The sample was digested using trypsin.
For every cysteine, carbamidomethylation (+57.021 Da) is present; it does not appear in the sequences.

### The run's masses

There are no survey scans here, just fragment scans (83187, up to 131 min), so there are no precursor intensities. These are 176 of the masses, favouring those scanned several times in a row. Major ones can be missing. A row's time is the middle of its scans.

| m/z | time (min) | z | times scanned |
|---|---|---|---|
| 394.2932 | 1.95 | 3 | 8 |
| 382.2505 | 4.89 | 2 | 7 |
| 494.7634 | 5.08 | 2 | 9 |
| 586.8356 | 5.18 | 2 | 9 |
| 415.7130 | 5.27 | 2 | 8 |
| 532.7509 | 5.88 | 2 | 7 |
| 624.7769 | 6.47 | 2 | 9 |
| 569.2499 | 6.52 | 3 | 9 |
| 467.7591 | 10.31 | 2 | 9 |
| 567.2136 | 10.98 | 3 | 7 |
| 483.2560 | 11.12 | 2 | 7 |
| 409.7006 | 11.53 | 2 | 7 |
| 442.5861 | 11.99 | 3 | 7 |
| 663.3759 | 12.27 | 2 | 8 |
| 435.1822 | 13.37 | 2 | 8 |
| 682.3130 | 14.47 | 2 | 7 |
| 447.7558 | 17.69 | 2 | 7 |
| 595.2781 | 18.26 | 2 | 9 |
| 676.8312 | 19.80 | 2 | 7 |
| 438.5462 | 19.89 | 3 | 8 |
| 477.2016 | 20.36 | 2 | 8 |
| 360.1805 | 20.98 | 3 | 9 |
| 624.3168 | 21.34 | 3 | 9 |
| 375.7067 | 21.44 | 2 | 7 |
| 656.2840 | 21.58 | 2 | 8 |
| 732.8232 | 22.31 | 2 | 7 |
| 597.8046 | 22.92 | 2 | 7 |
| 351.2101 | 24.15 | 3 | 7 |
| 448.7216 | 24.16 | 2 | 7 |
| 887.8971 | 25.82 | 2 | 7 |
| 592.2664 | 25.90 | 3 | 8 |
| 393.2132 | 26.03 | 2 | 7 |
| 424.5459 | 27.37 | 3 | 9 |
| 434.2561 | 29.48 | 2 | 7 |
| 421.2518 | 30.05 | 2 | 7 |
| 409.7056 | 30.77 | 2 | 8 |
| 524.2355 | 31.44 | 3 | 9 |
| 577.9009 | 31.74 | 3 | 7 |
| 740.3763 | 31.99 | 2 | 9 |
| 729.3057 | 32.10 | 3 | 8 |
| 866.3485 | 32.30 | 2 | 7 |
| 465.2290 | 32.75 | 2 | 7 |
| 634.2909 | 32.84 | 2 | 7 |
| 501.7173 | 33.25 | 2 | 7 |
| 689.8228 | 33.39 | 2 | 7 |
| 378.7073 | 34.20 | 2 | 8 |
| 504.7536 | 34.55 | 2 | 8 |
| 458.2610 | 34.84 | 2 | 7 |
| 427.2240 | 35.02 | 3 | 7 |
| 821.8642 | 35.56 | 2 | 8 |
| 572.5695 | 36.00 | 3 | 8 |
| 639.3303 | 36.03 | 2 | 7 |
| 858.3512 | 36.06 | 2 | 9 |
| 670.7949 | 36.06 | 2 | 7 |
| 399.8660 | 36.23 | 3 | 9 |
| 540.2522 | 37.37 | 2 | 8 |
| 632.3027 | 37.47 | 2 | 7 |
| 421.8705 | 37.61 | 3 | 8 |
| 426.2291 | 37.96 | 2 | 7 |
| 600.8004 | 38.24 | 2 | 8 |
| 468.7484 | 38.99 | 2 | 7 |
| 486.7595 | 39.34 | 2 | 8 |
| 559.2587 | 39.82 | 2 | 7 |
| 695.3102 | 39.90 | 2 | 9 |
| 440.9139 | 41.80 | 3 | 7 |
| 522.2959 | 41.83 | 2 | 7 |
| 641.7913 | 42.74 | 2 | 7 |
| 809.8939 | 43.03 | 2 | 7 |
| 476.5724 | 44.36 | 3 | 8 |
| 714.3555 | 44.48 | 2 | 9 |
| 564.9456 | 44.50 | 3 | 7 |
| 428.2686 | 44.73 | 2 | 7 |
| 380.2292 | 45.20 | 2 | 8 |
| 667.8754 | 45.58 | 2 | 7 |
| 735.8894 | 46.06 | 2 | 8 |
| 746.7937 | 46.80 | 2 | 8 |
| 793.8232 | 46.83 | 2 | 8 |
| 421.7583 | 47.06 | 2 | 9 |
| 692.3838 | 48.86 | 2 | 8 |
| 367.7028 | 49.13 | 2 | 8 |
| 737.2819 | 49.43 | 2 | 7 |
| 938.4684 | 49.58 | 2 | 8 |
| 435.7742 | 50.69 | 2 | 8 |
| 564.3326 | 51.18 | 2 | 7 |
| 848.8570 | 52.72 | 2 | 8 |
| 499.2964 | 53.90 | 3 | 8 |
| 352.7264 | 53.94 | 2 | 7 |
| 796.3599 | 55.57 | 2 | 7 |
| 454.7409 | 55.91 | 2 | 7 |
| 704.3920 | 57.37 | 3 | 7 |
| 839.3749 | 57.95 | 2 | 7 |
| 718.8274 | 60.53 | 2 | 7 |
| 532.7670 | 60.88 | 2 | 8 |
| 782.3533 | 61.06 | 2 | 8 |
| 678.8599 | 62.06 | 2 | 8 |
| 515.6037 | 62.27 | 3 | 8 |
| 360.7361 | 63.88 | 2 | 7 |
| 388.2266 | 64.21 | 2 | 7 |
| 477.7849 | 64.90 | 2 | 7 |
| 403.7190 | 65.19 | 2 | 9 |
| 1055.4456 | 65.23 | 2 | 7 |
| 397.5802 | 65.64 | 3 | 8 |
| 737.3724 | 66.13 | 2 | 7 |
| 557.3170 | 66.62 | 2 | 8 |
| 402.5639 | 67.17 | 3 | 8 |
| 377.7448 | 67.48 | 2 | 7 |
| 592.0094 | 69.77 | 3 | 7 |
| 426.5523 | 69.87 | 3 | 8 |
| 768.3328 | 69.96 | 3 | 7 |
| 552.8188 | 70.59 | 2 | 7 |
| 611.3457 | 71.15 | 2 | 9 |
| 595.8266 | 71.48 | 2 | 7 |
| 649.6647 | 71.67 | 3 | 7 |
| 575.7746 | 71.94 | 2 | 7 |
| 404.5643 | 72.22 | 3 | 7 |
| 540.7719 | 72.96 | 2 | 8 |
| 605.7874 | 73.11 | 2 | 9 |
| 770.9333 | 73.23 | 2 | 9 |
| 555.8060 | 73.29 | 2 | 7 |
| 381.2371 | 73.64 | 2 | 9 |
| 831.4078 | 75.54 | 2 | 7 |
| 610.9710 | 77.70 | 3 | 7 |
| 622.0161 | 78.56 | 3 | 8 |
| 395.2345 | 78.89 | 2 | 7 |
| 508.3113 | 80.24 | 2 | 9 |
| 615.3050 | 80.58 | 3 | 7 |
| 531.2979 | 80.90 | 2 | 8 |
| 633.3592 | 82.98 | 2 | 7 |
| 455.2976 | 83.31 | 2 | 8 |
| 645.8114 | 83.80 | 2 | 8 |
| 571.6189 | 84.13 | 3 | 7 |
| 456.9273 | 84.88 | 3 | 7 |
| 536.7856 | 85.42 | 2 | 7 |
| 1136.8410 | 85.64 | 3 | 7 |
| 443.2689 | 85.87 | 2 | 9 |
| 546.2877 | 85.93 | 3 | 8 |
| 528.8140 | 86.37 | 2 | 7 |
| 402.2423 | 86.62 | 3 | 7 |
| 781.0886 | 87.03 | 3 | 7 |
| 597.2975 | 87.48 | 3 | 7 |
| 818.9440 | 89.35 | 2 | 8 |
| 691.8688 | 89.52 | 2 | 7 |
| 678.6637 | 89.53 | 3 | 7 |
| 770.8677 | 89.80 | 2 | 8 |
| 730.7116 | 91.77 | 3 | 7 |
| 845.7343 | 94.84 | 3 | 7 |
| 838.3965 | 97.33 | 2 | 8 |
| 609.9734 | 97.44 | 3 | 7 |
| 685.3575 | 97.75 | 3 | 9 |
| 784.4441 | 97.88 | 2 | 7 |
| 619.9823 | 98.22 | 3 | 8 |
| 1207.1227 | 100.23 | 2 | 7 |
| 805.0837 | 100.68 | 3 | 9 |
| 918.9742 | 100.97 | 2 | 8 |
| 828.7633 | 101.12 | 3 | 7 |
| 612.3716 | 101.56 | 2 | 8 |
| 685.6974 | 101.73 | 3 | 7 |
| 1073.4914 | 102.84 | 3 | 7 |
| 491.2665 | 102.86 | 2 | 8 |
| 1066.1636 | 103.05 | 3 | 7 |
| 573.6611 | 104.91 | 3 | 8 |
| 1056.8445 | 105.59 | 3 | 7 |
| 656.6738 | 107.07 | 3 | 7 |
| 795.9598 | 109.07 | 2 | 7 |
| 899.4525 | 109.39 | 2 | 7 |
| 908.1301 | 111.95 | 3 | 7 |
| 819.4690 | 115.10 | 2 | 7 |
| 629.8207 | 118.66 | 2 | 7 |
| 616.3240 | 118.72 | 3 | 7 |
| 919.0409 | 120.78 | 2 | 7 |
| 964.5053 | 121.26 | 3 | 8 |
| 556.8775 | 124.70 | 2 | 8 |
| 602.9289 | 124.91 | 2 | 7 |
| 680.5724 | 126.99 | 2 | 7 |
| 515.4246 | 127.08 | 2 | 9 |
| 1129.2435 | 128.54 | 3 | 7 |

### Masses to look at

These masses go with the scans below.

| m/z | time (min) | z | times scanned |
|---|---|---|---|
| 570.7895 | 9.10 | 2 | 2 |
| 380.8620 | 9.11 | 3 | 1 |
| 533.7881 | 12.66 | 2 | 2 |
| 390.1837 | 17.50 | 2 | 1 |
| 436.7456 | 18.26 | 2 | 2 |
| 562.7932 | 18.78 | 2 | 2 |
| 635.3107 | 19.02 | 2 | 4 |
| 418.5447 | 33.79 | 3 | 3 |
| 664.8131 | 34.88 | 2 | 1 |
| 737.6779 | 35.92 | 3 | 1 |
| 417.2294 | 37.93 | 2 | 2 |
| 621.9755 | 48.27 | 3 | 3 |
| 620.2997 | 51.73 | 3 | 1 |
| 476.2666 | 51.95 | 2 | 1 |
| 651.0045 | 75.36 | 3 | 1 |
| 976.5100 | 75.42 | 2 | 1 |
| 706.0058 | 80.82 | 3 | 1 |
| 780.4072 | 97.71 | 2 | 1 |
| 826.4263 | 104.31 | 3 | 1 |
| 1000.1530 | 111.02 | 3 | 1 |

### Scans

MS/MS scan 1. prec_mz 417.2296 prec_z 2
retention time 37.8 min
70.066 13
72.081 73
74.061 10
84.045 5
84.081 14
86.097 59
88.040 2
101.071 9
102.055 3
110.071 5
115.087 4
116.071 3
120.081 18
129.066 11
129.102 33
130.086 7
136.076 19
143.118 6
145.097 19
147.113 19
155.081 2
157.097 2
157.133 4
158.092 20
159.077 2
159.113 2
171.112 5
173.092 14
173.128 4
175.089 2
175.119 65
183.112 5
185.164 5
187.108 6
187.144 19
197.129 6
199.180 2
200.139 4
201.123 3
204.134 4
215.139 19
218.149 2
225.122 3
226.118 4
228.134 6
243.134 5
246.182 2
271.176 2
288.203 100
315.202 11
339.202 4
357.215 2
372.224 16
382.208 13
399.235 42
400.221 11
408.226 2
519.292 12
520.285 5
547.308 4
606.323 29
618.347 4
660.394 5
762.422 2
Peaks accounted for: 72.08 = Imm-V, 129.10 = y1-H2O, 606.32 = y6, 147.11 = y1, 120.08 = Imm-F, 372.22 = y4, 84.08 = Imm-K-NH3, 70.07 = Imm-P, 519.29 = y5, 315.20 = y3, 129.07 = b2, 101.07 = a2, 130.09 = y1-NH3, 228.13 = b3, 200.14 = a3, 226.12 = int(GPA), 201.12 = y2-NH3, 218.15 = y2, 408.23 = precursor-H2O^2+
Top candidate: AGVSFGPAK
Certainty: 99%
Next best: n/a

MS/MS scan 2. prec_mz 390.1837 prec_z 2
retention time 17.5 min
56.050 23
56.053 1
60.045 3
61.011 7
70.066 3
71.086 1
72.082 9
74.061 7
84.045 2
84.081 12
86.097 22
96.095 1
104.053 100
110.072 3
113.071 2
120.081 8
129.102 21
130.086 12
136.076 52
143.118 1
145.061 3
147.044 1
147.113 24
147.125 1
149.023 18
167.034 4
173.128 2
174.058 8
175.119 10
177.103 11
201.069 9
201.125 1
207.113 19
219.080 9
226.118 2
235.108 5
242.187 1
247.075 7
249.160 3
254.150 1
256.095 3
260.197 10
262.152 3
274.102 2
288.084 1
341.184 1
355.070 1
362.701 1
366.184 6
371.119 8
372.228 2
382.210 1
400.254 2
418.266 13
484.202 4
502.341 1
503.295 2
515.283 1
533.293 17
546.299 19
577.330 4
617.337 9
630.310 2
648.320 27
Peaks accounted for: 104.05 = Imm-M, 648.32 = y6, 147.11 = y1, 86.10 = Imm-L/I, 129.10 = y1-H2O, 533.29 = y5, 418.27 = y4, 84.08 = Imm-K-NH3, 130.09 = y1-NH3, 260.20 = y2, 219.08 = a2, 247.08 = b2, 74.06 = Imm-T, 256.10 = int(DTG-H2O), 630.31 = y6-H2O, 400.25 = y4-H2O, 274.10 = int(DTG), 515.28 = y5-H2O, 242.19 = y2-H2O, 201.13 = y4-NH3^2+
Top candidate: MDDTGIK
Certainty: 90%
Next best: n/a

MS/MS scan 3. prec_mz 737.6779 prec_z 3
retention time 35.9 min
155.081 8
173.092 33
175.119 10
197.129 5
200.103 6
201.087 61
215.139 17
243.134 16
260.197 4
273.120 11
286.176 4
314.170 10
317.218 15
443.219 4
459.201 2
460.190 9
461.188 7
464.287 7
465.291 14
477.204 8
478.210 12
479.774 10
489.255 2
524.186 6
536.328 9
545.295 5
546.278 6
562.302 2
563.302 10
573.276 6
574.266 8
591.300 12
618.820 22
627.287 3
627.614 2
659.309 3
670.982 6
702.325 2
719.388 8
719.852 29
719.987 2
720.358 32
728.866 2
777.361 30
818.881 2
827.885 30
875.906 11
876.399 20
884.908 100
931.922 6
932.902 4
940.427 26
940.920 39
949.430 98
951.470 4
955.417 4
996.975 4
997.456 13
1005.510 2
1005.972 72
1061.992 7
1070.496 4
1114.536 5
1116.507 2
Peaks accounted for: 884.91 = y14^2+, 949.43 = y15^2+, 1005.97 = y16^2+, 201.09 = b2, 940.92 = y15-NH3^2+, 173.09 = a2, 720.36 = y11^2+ isotope, 777.36 = y12^2+, 827.89 = y13^2+, 719.85 = y11^2+, 940.43 = y15-H2O^2+, 618.82 = y9^2+, 876.40 = y14-NH3^2+, 215.14 = int(EI-CO), 243.13 = int(EI), 997.46 = y16-NH3^2+, 875.91 = y14-H2O^2+, 479.77 = y7^2+, 314.17 = b3, 175.12 = y1, 1061.99 = y17-NH3^2+, 670.98 = y16^3+, 996.98 = y16-H2O^2+, 286.18 = a3, 1070.50 = y17^2+, 443.22 = b4, 818.88 = y13-H2O^2+
Top candidate: AEIENTDSDYDREKLQER
Certainty: 99%
Next best: n/a

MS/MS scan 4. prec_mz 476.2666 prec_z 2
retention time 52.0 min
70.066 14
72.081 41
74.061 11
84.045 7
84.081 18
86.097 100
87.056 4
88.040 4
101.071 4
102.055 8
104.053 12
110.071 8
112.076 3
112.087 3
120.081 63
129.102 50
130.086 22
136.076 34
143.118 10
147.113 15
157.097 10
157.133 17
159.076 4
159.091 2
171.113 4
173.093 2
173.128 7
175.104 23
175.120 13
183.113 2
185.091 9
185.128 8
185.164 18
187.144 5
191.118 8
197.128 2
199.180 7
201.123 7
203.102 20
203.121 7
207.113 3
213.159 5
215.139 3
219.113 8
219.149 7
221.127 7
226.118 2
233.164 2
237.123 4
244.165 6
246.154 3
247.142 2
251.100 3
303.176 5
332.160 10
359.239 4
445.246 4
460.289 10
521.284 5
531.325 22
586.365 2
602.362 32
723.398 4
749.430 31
Peaks accounted for: 86.10 = Imm-L/I, 120.08 = Imm-F, 602.36 = y6, 749.43 = y7, 175.10 = a2, 531.33 = y5, 203.10 = b2, 157.13 = int(LA-CO), 175.12 = y1, 74.06 = a1, 332.16 = b3-H2O, 460.29 = y4, 185.09 = b2-H2O, 185.13 = int(LA), 191.12 = int(FA-CO), 219.11 = int(FA), 187.14 = int(TL-CO), 359.24 = y3, 246.15 = y2, 215.14 = int(TL), 112.09 = Imm-R-NH3, 173.09 = int(AT), 197.13 = int(TL-H2O)
Top candidate: TTFAATLAR
Certainty: 99%
Next best: n/a

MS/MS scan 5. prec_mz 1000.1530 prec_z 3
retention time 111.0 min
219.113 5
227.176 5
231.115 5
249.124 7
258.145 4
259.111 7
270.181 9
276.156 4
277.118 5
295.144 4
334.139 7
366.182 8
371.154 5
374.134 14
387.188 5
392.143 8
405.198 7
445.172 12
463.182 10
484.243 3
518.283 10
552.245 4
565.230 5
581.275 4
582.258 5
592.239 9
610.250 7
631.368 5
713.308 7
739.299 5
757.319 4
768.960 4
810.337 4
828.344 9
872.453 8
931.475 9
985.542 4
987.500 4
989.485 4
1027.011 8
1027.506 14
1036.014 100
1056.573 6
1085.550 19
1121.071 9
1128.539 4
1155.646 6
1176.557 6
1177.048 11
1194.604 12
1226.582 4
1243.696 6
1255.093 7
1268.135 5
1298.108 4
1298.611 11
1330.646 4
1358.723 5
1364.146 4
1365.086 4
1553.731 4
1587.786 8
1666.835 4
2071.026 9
Peaks accounted for: 1036.01 = y18^2+, 1085.55 = y19^2+, 1027.51 = y18-NH3^2+, 374.13 = b3-H2O, 445.17 = b4-H2O, 1194.60 = y21^2+, 463.18 = b4, 518.28 = y4, 2071.03 = y18, 592.24 = b5-H2O, 828.34 = b7, 1121.07 = y20^2+, 366.18 = int(AFF), 1027.01 = y18-H2O^2+, 1587.79 = y13, 392.14 = b3, 610.25 = b5, 405.20 = y3, 259.11 = b2-H2O, 334.14 = int(FDA), 249.12 = a2, 1243.70 = y10, 219.11 = int(AF), 1358.72 = y11, 277.12 = b2, 1268.14 = y22^2+, 631.37 = y5, 387.19 = y3-H2O, 371.15 = int(PGSE), 227.18 = int(II), 739.30 = b6-H2O, 582.26 = a5, 276.16 = y2, 757.32 = b6, 258.15 = y2-H2O, 987.50 = y17^2+, 810.34 = b7-H2O, 295.14 = int(FF), 484.24 = int(PGSEI)
Top candidate: EFDAFFAVPGSEINDDNEIQKIIEEK as its M+1 isotope
Certainty: 99%
Next best: n/a

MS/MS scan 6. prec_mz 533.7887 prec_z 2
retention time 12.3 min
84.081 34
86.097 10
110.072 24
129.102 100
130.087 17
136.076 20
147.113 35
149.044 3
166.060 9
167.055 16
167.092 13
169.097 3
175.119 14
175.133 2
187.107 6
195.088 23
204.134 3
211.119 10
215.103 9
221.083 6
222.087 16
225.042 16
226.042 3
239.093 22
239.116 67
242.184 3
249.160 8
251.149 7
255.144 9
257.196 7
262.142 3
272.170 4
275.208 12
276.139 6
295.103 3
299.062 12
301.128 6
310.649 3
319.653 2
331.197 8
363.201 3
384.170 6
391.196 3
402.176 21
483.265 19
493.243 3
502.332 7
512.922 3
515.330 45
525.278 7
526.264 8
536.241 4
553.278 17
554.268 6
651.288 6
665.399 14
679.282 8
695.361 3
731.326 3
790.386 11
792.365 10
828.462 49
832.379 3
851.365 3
Peaks accounted for: 129.10 = y1-H2O, 239.12 = b2, 828.46 = y7, 147.11 = y1, 84.08 = Imm-K-NH3, 110.07 = Imm-H, 402.18 = b3, 136.08 = Imm-Y, 483.27 = y8^2+, 130.09 = y1-NH3, 665.40 = y6, 275.21 = y2, 86.10 = Imm-L/I, 792.37 = b7, 211.12 = a2, 679.28 = b6, 502.33 = y5, 257.20 = y2-H2O, 525.28 = precursor-NH3^2+, 384.17 = b3-H2O, 651.29 = a6, 301.13 = int(HY), 391.20 = int(YGGI), 242.18 = int(IK)
Top candidate: THYYGGIKK
Certainty: 99%
Next best: n/a

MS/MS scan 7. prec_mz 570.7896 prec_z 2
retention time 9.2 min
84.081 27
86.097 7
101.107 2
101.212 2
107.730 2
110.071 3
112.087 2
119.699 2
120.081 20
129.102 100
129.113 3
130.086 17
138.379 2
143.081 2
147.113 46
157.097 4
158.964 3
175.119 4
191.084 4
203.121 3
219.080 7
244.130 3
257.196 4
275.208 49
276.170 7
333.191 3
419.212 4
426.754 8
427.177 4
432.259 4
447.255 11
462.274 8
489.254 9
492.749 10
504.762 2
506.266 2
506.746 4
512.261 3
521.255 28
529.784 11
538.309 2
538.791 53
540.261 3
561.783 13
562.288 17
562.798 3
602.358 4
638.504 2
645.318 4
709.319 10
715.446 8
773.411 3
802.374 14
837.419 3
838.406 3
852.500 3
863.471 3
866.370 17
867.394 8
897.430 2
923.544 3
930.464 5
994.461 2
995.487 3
Peaks accounted for: 129.10 = a2, 538.79 = precursor-CH4SO^2+, 275.21 = y2, 147.11 = y1, 521.26 = y9^2+, 84.08 = Imm-K-NH3, 120.08 = Imm-F, 562.29 = y5, 866.37 = b8, 130.09 = y1-NH3, 802.37 = b8-CH4SO, 561.78 = precursor-H2O^2+, 447.26 = y4, 492.75 = y8^2+, 709.32 = y6, 489.25 = y9-CH4SO^2+, 276.17 = a3, 930.46 = b9-CH4SO, 257.20 = y2-H2O, 645.32 = y6-CH4SO, 157.10 = b2, 419.21 = y7^2+, 432.26 = b4, 837.42 = y7, 333.19 = int(GFK), 773.41 = y7-CH4SO, 244.13 = int(DK), 994.46 = b9, 101.11 = Imm-K
Top candidate: VGFKM[+15.9949]DGDKK
Certainty: 99%
Next best: n/a

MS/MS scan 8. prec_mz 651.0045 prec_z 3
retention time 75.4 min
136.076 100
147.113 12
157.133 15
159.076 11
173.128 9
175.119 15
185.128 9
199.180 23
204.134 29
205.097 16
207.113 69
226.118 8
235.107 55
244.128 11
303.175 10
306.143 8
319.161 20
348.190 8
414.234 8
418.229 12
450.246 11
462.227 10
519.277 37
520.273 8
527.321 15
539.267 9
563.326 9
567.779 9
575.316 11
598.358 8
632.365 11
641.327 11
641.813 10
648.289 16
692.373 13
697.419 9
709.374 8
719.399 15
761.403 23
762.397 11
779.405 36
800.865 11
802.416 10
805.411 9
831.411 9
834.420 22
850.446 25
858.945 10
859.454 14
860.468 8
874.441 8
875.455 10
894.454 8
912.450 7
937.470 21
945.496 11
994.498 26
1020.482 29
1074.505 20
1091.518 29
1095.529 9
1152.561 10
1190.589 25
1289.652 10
Peaks accounted for: 136.08 = Imm-Y, 207.11 = a2, 235.11 = b2, 519.28 = y5, 204.13 = y2, 1020.48 = y10, 1091.52 = y11, 850.45 = y17-NH3^2+, 1190.59 = y12, 834.42 = y8, 319.16 = y3, 157.13 = int(AL-CO), 719.40 = y7, 418.23 = y4, 147.11 = y1, 244.13 = int(DK), 632.37 = y6, 802.42 = y16^2+, 1289.65 = y13, 185.13 = int(AL), 709.37 = y14^2+, 348.19 = b3, 414.23 = int(ADKV), 874.44 = b17^2+
Top candidate: YALADKVVAGEDSITVDGK
Certainty: 99%
Next best: n/a

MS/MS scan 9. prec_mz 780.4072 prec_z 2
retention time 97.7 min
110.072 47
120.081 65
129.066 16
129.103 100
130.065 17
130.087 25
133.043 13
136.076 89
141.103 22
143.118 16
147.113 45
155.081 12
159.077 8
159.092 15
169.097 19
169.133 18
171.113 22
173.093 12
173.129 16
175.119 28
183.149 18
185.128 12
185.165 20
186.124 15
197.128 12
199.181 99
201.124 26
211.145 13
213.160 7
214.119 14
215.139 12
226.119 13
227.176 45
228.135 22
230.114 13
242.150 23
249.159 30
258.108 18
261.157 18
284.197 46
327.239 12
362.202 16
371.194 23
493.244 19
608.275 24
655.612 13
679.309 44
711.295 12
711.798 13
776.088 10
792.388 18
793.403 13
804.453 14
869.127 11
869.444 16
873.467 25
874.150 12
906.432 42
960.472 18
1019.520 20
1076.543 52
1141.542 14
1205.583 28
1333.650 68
Peaks accounted for: 129.10 = y1-H2O, 199.18 = a2, 1333.65 = y13, 1076.54 = y10, 284.20 = b3, 147.11 = y1, 227.18 = b2, 679.31 = y6, 906.43 = y8, 1205.58 = y11, 130.09 = y1-NH3, 608.28 = y5, 371.19 = int(LGAE), 242.15 = int(LGA), 1019.52 = y9, 493.24 = y4, 792.39 = y7, 261.16 = y2, 258.11 = int(GAE), 362.20 = y3
Top candidate: ILGAEGLNIADMTNK
Certainty: 99%
Next best: n/a

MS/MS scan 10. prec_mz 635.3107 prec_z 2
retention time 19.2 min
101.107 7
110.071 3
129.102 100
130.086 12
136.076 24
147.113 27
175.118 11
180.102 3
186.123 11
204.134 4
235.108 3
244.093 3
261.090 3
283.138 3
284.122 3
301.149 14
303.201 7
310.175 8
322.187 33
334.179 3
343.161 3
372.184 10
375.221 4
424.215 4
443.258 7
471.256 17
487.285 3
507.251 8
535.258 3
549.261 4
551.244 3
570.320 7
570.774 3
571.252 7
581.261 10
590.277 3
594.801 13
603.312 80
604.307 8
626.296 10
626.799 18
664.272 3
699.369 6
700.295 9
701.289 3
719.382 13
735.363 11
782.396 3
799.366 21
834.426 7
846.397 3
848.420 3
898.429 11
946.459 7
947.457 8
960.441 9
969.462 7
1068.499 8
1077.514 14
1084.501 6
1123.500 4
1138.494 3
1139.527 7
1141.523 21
Peaks accounted for: 129.10 = y1-H2O, 603.31 = precursor-CH4SO^2+, 147.11 = y1, 136.08 = Imm-Y, 799.37 = y6, 1141.52 = y10, 626.80 = precursor-NH3^2+, 471.26 = b5, 1077.51 = y10-CH4SO, 301.15 = b3, 130.09 = y1-NH3, 735.36 = y6-CH4SO, 898.43 = y7, 186.12 = b2, 372.18 = b4, 626.30 = precursor-H2O^2+, 700.30 = y5, 960.44 = b9, 507.25 = y4-CH4SO, 310.18 = y2, 969.46 = y8, 571.25 = y4, 101.11 = a1, 834.43 = y7-CH4SO, 570.32 = b6, 443.26 = a5, 1084.50 = y9, 699.37 = b7, 1123.50 = b10, 424.22 = y3, 244.09 = int(GDA), 846.40 = b8, 782.40 = b8-CH4SO, 284.12 = b3-NH3, 283.14 = b3-H2O, 343.16 = int(GDAV)
Top candidate: KGDAVVEM[+15.9949]NYK
Certainty: 99%
Next best: n/a

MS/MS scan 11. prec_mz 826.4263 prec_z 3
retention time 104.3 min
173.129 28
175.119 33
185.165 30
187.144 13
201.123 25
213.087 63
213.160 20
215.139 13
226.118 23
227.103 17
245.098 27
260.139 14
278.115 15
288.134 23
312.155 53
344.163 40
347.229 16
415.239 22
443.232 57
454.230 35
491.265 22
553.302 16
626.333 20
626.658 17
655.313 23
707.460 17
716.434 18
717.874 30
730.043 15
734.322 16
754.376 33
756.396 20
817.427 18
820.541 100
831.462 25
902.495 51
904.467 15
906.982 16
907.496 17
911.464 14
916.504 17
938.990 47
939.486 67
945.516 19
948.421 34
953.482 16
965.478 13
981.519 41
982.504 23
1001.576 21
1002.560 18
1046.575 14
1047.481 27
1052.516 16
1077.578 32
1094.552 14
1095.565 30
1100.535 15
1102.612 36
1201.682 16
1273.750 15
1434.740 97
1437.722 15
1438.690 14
Peaks accounted for: 1434.74 = y12, 939.49 = y16^2+ isotope, 938.99 = y16^2+, 981.52 = y8, 717.87 = y12^2+, 1095.57 = y9, 288.13 = b2, 491.27 = y8^2+, 756.40 = y6, 906.98 = y16-CH4SO^2+, 730.04 = y19^3+, 1094.55 = y19^2+, 260.14 = a2
Top candidate: WTPDVPM[+15.9949]VVPEINPQHMEVIK as its M+2 isotope
Certainty: 75%
Next best: n/a

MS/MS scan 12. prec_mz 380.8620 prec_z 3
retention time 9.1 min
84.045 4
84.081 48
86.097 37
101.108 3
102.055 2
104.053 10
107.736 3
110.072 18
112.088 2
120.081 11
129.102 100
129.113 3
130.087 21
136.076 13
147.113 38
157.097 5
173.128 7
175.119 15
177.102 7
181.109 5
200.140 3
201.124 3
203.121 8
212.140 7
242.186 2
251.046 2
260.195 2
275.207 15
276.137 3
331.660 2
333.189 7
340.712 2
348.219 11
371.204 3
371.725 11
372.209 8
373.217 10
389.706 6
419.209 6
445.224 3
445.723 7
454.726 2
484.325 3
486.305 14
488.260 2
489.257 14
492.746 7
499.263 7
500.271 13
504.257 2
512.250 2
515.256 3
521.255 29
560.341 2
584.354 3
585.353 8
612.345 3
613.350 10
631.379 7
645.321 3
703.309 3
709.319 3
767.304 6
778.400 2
Same neutral mass as scan 7, in a different charge state and at about the same time. The peaks in common include scan 7's b2, y1, y2, y6, y7^2+, y8^2+ and y9^2+.
Peaks accounted for: 129.10 = a2, 84.08 = Imm-K-NH3, 147.11 = y1, 521.26 = y9^2+, 130.09 = y1-NH3, 275.21 = y2, 489.26 = y9-CH4SO^2+, 120.08 = Imm-F, 104.05 = Imm-M, 333.19 = int(GFK), 492.75 = y8^2+, 419.21 = y7^2+, 157.10 = b2, 645.32 = y6-CH4SO, 101.11 = Imm-K, 709.32 = y6, 512.25 = y9-H2O^2+
Top candidate: VGFKM[+15.9949]DGDKK
Certainty: 99%
Next best: n/a

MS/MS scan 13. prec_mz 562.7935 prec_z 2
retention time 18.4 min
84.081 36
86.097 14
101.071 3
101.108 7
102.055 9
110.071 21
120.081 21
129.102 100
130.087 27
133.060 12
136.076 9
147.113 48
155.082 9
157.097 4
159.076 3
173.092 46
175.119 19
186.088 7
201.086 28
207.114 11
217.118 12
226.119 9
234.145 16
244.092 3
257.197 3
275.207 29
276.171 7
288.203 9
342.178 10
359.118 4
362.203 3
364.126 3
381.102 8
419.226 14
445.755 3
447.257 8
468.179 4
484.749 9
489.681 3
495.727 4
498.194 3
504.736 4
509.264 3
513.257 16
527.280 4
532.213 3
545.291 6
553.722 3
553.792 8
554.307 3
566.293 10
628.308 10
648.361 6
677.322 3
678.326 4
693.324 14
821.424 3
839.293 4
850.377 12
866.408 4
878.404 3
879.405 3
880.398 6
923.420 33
Against scan 12, this peptide measures about 15.99 Da lighter. The peaks in common include that scan's b2, y1 and y2. Shifted by that mass, divided by the ion's charge: scan 12's y6 to 693.32, y8^2+ to 484.75, y9^2+ to 513.26.
Peaks accounted for: 129.10 = a2, 147.11 = y1, 84.08 = Imm-K-NH3, 275.21 = y2, 130.09 = y1-NH3, 120.08 = Imm-F, 513.26 = y9^2+, 693.32 = y6, 850.38 = b8, 484.75 = y8^2+, 447.26 = y4, 553.79 = precursor-H2O^2+, 276.17 = a3, 101.11 = Imm-K, 545.29 = b5-H2O, 678.33 = b6, 157.10 = b2, 821.42 = y7, 257.20 = y2-H2O
Top candidate: VGFKMDGDKK
Certainty: 99%
Next best: n/a

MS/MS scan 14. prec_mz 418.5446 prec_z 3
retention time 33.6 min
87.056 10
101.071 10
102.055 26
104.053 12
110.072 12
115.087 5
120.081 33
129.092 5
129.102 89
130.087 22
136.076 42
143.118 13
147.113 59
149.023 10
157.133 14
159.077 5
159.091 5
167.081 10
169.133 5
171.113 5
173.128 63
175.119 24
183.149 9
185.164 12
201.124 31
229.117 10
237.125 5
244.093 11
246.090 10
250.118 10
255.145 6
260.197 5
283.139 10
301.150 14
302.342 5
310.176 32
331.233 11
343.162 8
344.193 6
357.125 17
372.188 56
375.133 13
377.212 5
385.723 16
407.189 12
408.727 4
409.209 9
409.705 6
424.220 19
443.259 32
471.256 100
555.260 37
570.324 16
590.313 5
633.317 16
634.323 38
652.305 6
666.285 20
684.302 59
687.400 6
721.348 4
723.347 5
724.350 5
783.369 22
Relative to scan 10, this peptide measures about 15.99 Da lighter. The peaks in common include scan 10's b3, b4, b5, b6, y1, y2 and y3. Moved by the same mass: scan 10's y4 to 555.26, y5 to 684.30, y6 to 783.37.
Peaks accounted for: 471.26 = b5, 129.10 = y1-H2O, 147.11 = y1, 684.30 = y5, 372.19 = b4, 136.08 = Imm-Y, 555.26 = y4, 443.26 = a5, 310.18 = y2, 201.12 = int(VE-CO), 102.06 = Imm-E, 130.09 = y1-NH3, 783.37 = y6, 666.29 = y5-H2O, 424.22 = y3, 357.13 = int(EMN-H2O), 570.32 = b6, 301.15 = b3, 143.12 = int(AV-CO), 375.13 = int(EMN), 407.19 = y3-NH3, 104.05 = Imm-M, 244.09 = int(GDA), 229.12 = int(VE), 283.14 = b3-H2O, 246.09 = int(MN), 87.06 = Imm-N, 343.16 = int(GDAV), 344.19 = a4, 171.11 = int(AV)
Top candidate: KGDAVVEMNYK
Certainty: 99%
Next best: n/a

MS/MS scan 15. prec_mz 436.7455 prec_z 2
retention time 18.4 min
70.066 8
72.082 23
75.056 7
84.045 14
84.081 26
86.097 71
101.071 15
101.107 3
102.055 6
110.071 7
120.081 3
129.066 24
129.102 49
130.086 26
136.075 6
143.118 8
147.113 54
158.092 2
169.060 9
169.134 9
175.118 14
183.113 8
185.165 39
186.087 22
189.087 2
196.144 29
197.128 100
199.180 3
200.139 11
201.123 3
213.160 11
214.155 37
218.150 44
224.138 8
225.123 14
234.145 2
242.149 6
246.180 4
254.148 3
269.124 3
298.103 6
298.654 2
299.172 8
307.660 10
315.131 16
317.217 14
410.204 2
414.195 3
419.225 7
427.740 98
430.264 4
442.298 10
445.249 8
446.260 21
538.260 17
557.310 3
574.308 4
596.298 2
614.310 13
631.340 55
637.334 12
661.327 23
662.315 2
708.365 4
Peaks accounted for: 427.74 = precursor-H2O^2+, 86.10 = Imm-L/I, 631.34 = y6, 147.11 = y1, 129.10 = y1-H2O, 218.15 = y2, 214.16 = a2, 84.08 = Imm-K-NH3, 130.09 = y1-NH3, 72.08 = Imm-V, 186.09 = int(GQ), 446.26 = y4, 538.26 = b5-H2O, 315.13 = int(GQE), 101.07 = a1, 317.22 = y3, 225.12 = b2-NH3, 84.05 = Imm-E-H2O, 614.31 = y6-NH3, 637.33 = b6-H2O, 200.14 = y2-H2O, 307.66 = y6-NH3^2+, 224.14 = b2-H2O, 299.17 = b3, 102.06 = Imm-E, 242.15 = b2, 708.37 = b7-H2O, 201.12 = y2-NH3, 414.20 = int(GQEV), 101.11 = Imm-K, 410.20 = b4-NH3, 158.09 = int(GQ-CO)
Top candidate: QIGQEVAK
Certainty: 95%
Next best: n/a

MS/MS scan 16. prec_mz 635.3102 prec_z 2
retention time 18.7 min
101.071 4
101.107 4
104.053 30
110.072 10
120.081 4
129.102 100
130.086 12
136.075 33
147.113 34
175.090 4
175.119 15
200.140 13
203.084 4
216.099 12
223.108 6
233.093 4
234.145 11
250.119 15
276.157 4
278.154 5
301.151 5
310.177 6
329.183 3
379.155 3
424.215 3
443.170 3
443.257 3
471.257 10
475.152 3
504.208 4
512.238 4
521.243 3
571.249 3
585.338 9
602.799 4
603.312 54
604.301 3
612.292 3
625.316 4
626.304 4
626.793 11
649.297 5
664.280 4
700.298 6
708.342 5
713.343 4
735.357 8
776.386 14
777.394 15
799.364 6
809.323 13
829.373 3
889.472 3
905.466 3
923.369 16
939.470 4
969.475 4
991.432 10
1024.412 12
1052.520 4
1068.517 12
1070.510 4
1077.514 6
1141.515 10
Same precursor as scan 10 and at about the same time. Shared peaks include that scan's y1, y2, y3, y4, y5, y6, y8 and y10.
Peaks accounted for: 129.10 = y1-H2O, 603.31 = precursor-CH4SO^2+, 147.11 = y1, 136.08 = Imm-Y, 104.05 = Imm-M, 130.09 = y1-NH3, 626.79 = precursor-NH3^2+, 1141.52 = y10, 471.26 = b5, 310.18 = y2, 1077.51 = y10-CH4SO, 700.30 = y5, 799.36 = y6, 301.15 = b3, 626.30 = precursor-H2O^2+, 969.48 = y8, 101.11 = a1, 829.37 = b8-NH3, 571.25 = y4, 424.22 = y3
Top candidate: KGDAVVEM[+15.9949]NYK
Certainty: 99%
Next best: n/a

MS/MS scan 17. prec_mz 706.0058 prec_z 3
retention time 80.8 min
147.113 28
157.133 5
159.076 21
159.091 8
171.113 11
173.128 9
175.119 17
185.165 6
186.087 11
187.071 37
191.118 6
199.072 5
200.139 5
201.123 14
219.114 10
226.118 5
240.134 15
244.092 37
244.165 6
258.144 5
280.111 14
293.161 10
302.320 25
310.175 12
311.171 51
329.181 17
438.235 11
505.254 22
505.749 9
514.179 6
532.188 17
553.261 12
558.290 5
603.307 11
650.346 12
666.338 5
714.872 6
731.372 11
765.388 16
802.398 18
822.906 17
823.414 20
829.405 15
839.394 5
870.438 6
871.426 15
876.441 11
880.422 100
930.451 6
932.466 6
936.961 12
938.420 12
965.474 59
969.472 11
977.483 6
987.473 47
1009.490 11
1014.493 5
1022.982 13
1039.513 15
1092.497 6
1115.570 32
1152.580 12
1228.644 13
Peaks accounted for: 880.42 = y15^2+, 965.47 = y17^2+, 987.47 = y8, 187.07 = b2, 244.09 = b3, 1115.57 = y9, 147.11 = y1, 159.08 = a2, 823.41 = y14^2+ isotope, 822.91 = y14^2+, 765.39 = y13^2+, 871.43 = y15-H2O^2+, 829.41 = y6, 1228.64 = y10, 1022.98 = y18^2+, 553.26 = y4, 310.18 = y2, 936.96 = y16^2+, 650.35 = y11^2+, 969.47 = y8-H2O, 171.11 = int(GI), 438.24 = y3, 714.87 = y12^2+, 930.45 = y7, 558.29 = y9^2+, 666.34 = y5
Top candidate: ADGIDDTEAIKGTYLDQYK
Certainty: 99%
Next best: n/a

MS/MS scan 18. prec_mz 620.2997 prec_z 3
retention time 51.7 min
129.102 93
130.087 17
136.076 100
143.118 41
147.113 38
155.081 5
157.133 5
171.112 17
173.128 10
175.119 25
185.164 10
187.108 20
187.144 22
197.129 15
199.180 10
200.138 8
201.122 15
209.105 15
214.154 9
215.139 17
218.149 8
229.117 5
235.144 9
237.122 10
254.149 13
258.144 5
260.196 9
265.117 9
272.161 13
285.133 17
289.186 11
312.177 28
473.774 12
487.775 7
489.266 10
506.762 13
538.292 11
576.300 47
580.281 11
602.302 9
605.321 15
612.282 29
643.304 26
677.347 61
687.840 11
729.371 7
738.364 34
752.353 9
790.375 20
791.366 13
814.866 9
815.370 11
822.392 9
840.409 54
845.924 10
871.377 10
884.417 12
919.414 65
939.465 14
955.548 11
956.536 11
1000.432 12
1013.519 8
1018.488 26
Peaks accounted for: 136.08 = Imm-Y, 129.10 = y1-H2O, 919.41 = b8, 677.35 = y7, 840.41 = y8, 576.30 = y6, 147.11 = y1, 1018.49 = b9, 643.30 = b6, 790.38 = b7, 130.09 = y1-NH3, 285.13 = b5-NH3^2+, 201.12 = y2-NH3, 939.47 = y9, 272.16 = y3-NH3, 289.19 = y3, 489.27 = y5, 237.12 = int(YT-CO), 822.39 = y8-H2O, 265.12 = int(YT), 200.14 = b2, 218.15 = y2, 229.12 = int(EV)
Top candidate: KAEEQGFEVYTSAEAAK as its M+1 isotope
Certainty: 99%
Next best: n/a

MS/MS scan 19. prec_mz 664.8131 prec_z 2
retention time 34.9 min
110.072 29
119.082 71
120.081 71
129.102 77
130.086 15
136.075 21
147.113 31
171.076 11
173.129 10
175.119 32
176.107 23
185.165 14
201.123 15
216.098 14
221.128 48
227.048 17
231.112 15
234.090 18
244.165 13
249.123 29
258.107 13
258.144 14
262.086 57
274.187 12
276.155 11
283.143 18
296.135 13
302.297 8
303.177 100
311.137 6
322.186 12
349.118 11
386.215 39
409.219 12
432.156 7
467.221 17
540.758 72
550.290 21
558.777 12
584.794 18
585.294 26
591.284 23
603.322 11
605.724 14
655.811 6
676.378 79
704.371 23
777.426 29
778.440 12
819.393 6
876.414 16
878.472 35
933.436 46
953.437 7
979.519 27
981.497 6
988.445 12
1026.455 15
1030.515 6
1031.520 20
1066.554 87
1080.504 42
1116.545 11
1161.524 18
Peaks accounted for: 303.18 = y2, 540.76 = y10^2+, 120.08 = Imm-F, 221.13 = a2, 933.44 = y9, 1080.50 = y10, 175.12 = y1, 249.12 = b2, 704.37 = y6, 591.28 = y11^2+, 467.22 = y9^2+, 876.41 = y8, 1026.46 = b10, 231.11 = b2-H2O, 603.32 = y5, 819.39 = y7, 655.81 = precursor-H2O^2+
Top candidate: FTFGGDTGKDQR
Certainty: 99%
Next best: n/a
Further peaks fit a co-eluting peptide: TCSTTTPAVYAR (2+), giving 262.09 = b2, 349.12 = b3, 409.22 = y3, 676.38 = y6, 777.43 = y7, 878.47 = y8, 979.52 = y9, 1066.55 = y10

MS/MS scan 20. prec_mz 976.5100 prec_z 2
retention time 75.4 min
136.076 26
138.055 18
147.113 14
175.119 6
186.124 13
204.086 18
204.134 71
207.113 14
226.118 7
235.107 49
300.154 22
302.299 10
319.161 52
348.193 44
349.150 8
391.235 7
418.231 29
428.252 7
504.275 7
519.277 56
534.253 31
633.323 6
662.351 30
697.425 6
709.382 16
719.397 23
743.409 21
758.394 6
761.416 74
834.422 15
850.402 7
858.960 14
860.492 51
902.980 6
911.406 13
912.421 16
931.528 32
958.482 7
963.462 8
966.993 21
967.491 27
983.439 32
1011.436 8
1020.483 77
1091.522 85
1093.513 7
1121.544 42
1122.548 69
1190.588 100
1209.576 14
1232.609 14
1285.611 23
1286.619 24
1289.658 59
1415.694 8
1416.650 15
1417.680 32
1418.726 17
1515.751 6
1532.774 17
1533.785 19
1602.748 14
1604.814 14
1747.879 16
Peaks accounted for: 1190.59 = y12, 1091.52 = y11, 1020.48 = y10, 761.42 = b7, 204.13 = y2, 1289.66 = y13, 519.28 = y5, 319.16 = y3, 860.49 = b8, 235.11 = b2, 348.19 = b3, 931.53 = b9, 534.25 = b5, 662.35 = b6, 418.23 = y4, 967.49 = precursor-NH3^2+, 136.08 = Imm-Y, 719.40 = y7, 300.15 = int(LAD), 743.41 = b7-H2O, 966.99 = precursor-H2O^2+, 1533.79 = b15, 1532.77 = y15, 709.38 = y14^2+, 1747.88 = b17, 834.42 = y8, 858.96 = y17^2+, 1232.61 = b12, 207.11 = a2, 147.11 = y1, 186.12 = y2-H2O, 1415.69 = b14-NH3, 963.46 = y9, 428.25 = int(LADK), 758.39 = b15-H2O^2+, 1515.75 = b15-H2O
Top candidate: YALADKVVAGEDSITVDGK as its M+1 isotope
Certainty: 99%
Next best: n/a

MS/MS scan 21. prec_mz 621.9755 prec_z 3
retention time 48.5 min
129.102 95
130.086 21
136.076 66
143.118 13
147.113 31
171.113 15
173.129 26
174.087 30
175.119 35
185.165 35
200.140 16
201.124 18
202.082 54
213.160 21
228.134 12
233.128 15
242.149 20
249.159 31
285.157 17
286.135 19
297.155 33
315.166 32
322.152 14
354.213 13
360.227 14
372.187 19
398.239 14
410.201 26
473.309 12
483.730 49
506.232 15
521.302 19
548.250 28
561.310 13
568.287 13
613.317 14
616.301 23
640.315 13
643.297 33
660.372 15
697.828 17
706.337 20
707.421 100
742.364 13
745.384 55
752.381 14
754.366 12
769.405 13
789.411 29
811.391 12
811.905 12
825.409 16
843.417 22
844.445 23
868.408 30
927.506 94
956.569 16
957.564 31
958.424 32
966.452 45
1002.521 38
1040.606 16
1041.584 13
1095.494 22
Peaks accounted for: 175.12 = y1, 643.30 = y5, 958.42 = y8, 868.41 = y15^2+, 548.25 = y9^2+, 616.30 = precursor-NH3^3+, 1095.49 = y9, 843.42 = y7, 697.83 = y12^2+, 825.41 = y7-H2O, 506.23 = y4, 752.38 = b7-NH3, 322.15 = y5^2+, 640.32 = y11^2+, 742.36 = y6, 754.37 = y13^2+, 811.39 = y14^2+
Top candidate: KNNLDAIHDTVHEMAR
Certainty: 99%
Next best: n/a

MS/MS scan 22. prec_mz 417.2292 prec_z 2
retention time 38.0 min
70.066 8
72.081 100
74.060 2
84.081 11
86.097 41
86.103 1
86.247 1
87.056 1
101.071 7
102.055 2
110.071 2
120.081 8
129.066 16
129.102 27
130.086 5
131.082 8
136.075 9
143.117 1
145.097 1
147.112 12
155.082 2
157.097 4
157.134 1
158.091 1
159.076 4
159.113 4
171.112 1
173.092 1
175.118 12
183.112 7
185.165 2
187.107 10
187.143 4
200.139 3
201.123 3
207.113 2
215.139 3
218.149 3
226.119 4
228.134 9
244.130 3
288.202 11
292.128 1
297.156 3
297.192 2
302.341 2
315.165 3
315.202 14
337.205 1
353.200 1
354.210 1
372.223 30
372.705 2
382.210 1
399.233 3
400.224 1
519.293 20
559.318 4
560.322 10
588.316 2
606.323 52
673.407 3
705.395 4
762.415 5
Same precursor as scan 1 and at about the same time. Recurring here: that scan's b2, b3, y1, y2, y3, y4, y5 and y6.
Peaks accounted for: 72.08 = Imm-V, 606.32 = y6, 372.22 = y4, 129.10 = y1-H2O, 519.29 = y5, 129.07 = b2, 315.20 = y3, 147.11 = y1, 84.08 = Imm-K-NH3, 187.11 = int(VS), 228.13 = b3, 120.08 = Imm-F, 70.07 = Imm-P, 101.07 = a2, 762.42 = y8, 130.09 = y1-NH3, 157.10 = int(GV), 159.11 = int(VS-CO), 226.12 = int(GPA), 705.40 = y7, 200.14 = a3, 218.15 = y2, 201.12 = y2-NH3, 297.16 = b4-H2O, 244.13 = int(GVS), 315.17 = b4, 155.08 = int(GP), 372.71 = y8-H2O^2+, 588.32 = y6-H2O, 297.19 = y3-H2O, 292.13 = int(SFG), 353.20 = y7^2+, 354.21 = y4-H2O
Top candidate: AGVSFGPAK
Certainty: 99%
Next best: n/a

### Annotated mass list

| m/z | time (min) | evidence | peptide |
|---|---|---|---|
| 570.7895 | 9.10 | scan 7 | VGFKM[+15.9949]DGDKK |
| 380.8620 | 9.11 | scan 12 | VGFKM[+15.9949]DGDKK |
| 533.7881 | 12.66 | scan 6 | THYYGGIKK |
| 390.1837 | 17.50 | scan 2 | MDDTGIK |
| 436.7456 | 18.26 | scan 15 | QIGQEVAK |
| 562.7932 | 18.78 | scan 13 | VGFKMDGDKK |
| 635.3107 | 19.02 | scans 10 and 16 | KGDAVVEM[+15.9949]NYK |
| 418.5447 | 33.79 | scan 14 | KGDAVVEMNYK |
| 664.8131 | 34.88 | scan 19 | FTFGGDTGKDQR |
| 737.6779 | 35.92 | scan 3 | AEIENTDSDYDREKLQER |
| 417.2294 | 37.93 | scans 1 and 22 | AGVSFGPAK |
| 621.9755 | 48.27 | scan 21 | KNNLDAIHDTVHEMAR |
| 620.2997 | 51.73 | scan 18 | KAEEQGFEVYTSAEAAK as its M+1 isotope |
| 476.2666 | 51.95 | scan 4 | TTFAATLAR |
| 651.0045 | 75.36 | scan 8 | YALADKVVAGEDSITVDGK |
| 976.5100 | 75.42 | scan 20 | YALADKVVAGEDSITVDGK as its M+1 isotope |
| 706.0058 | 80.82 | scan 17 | ADGIDDTEAIKGTYLDQYK |
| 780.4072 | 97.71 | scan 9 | ILGAEGLNIADMTNK |
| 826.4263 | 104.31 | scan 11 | WTPDVPM[+15.9949]VVPEINPQHMEVIK as its M+2 isotope (uncertain) |
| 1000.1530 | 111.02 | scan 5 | EFDAFFAVPGSEINDDNEIQKIIEEK as its M+1 isotope |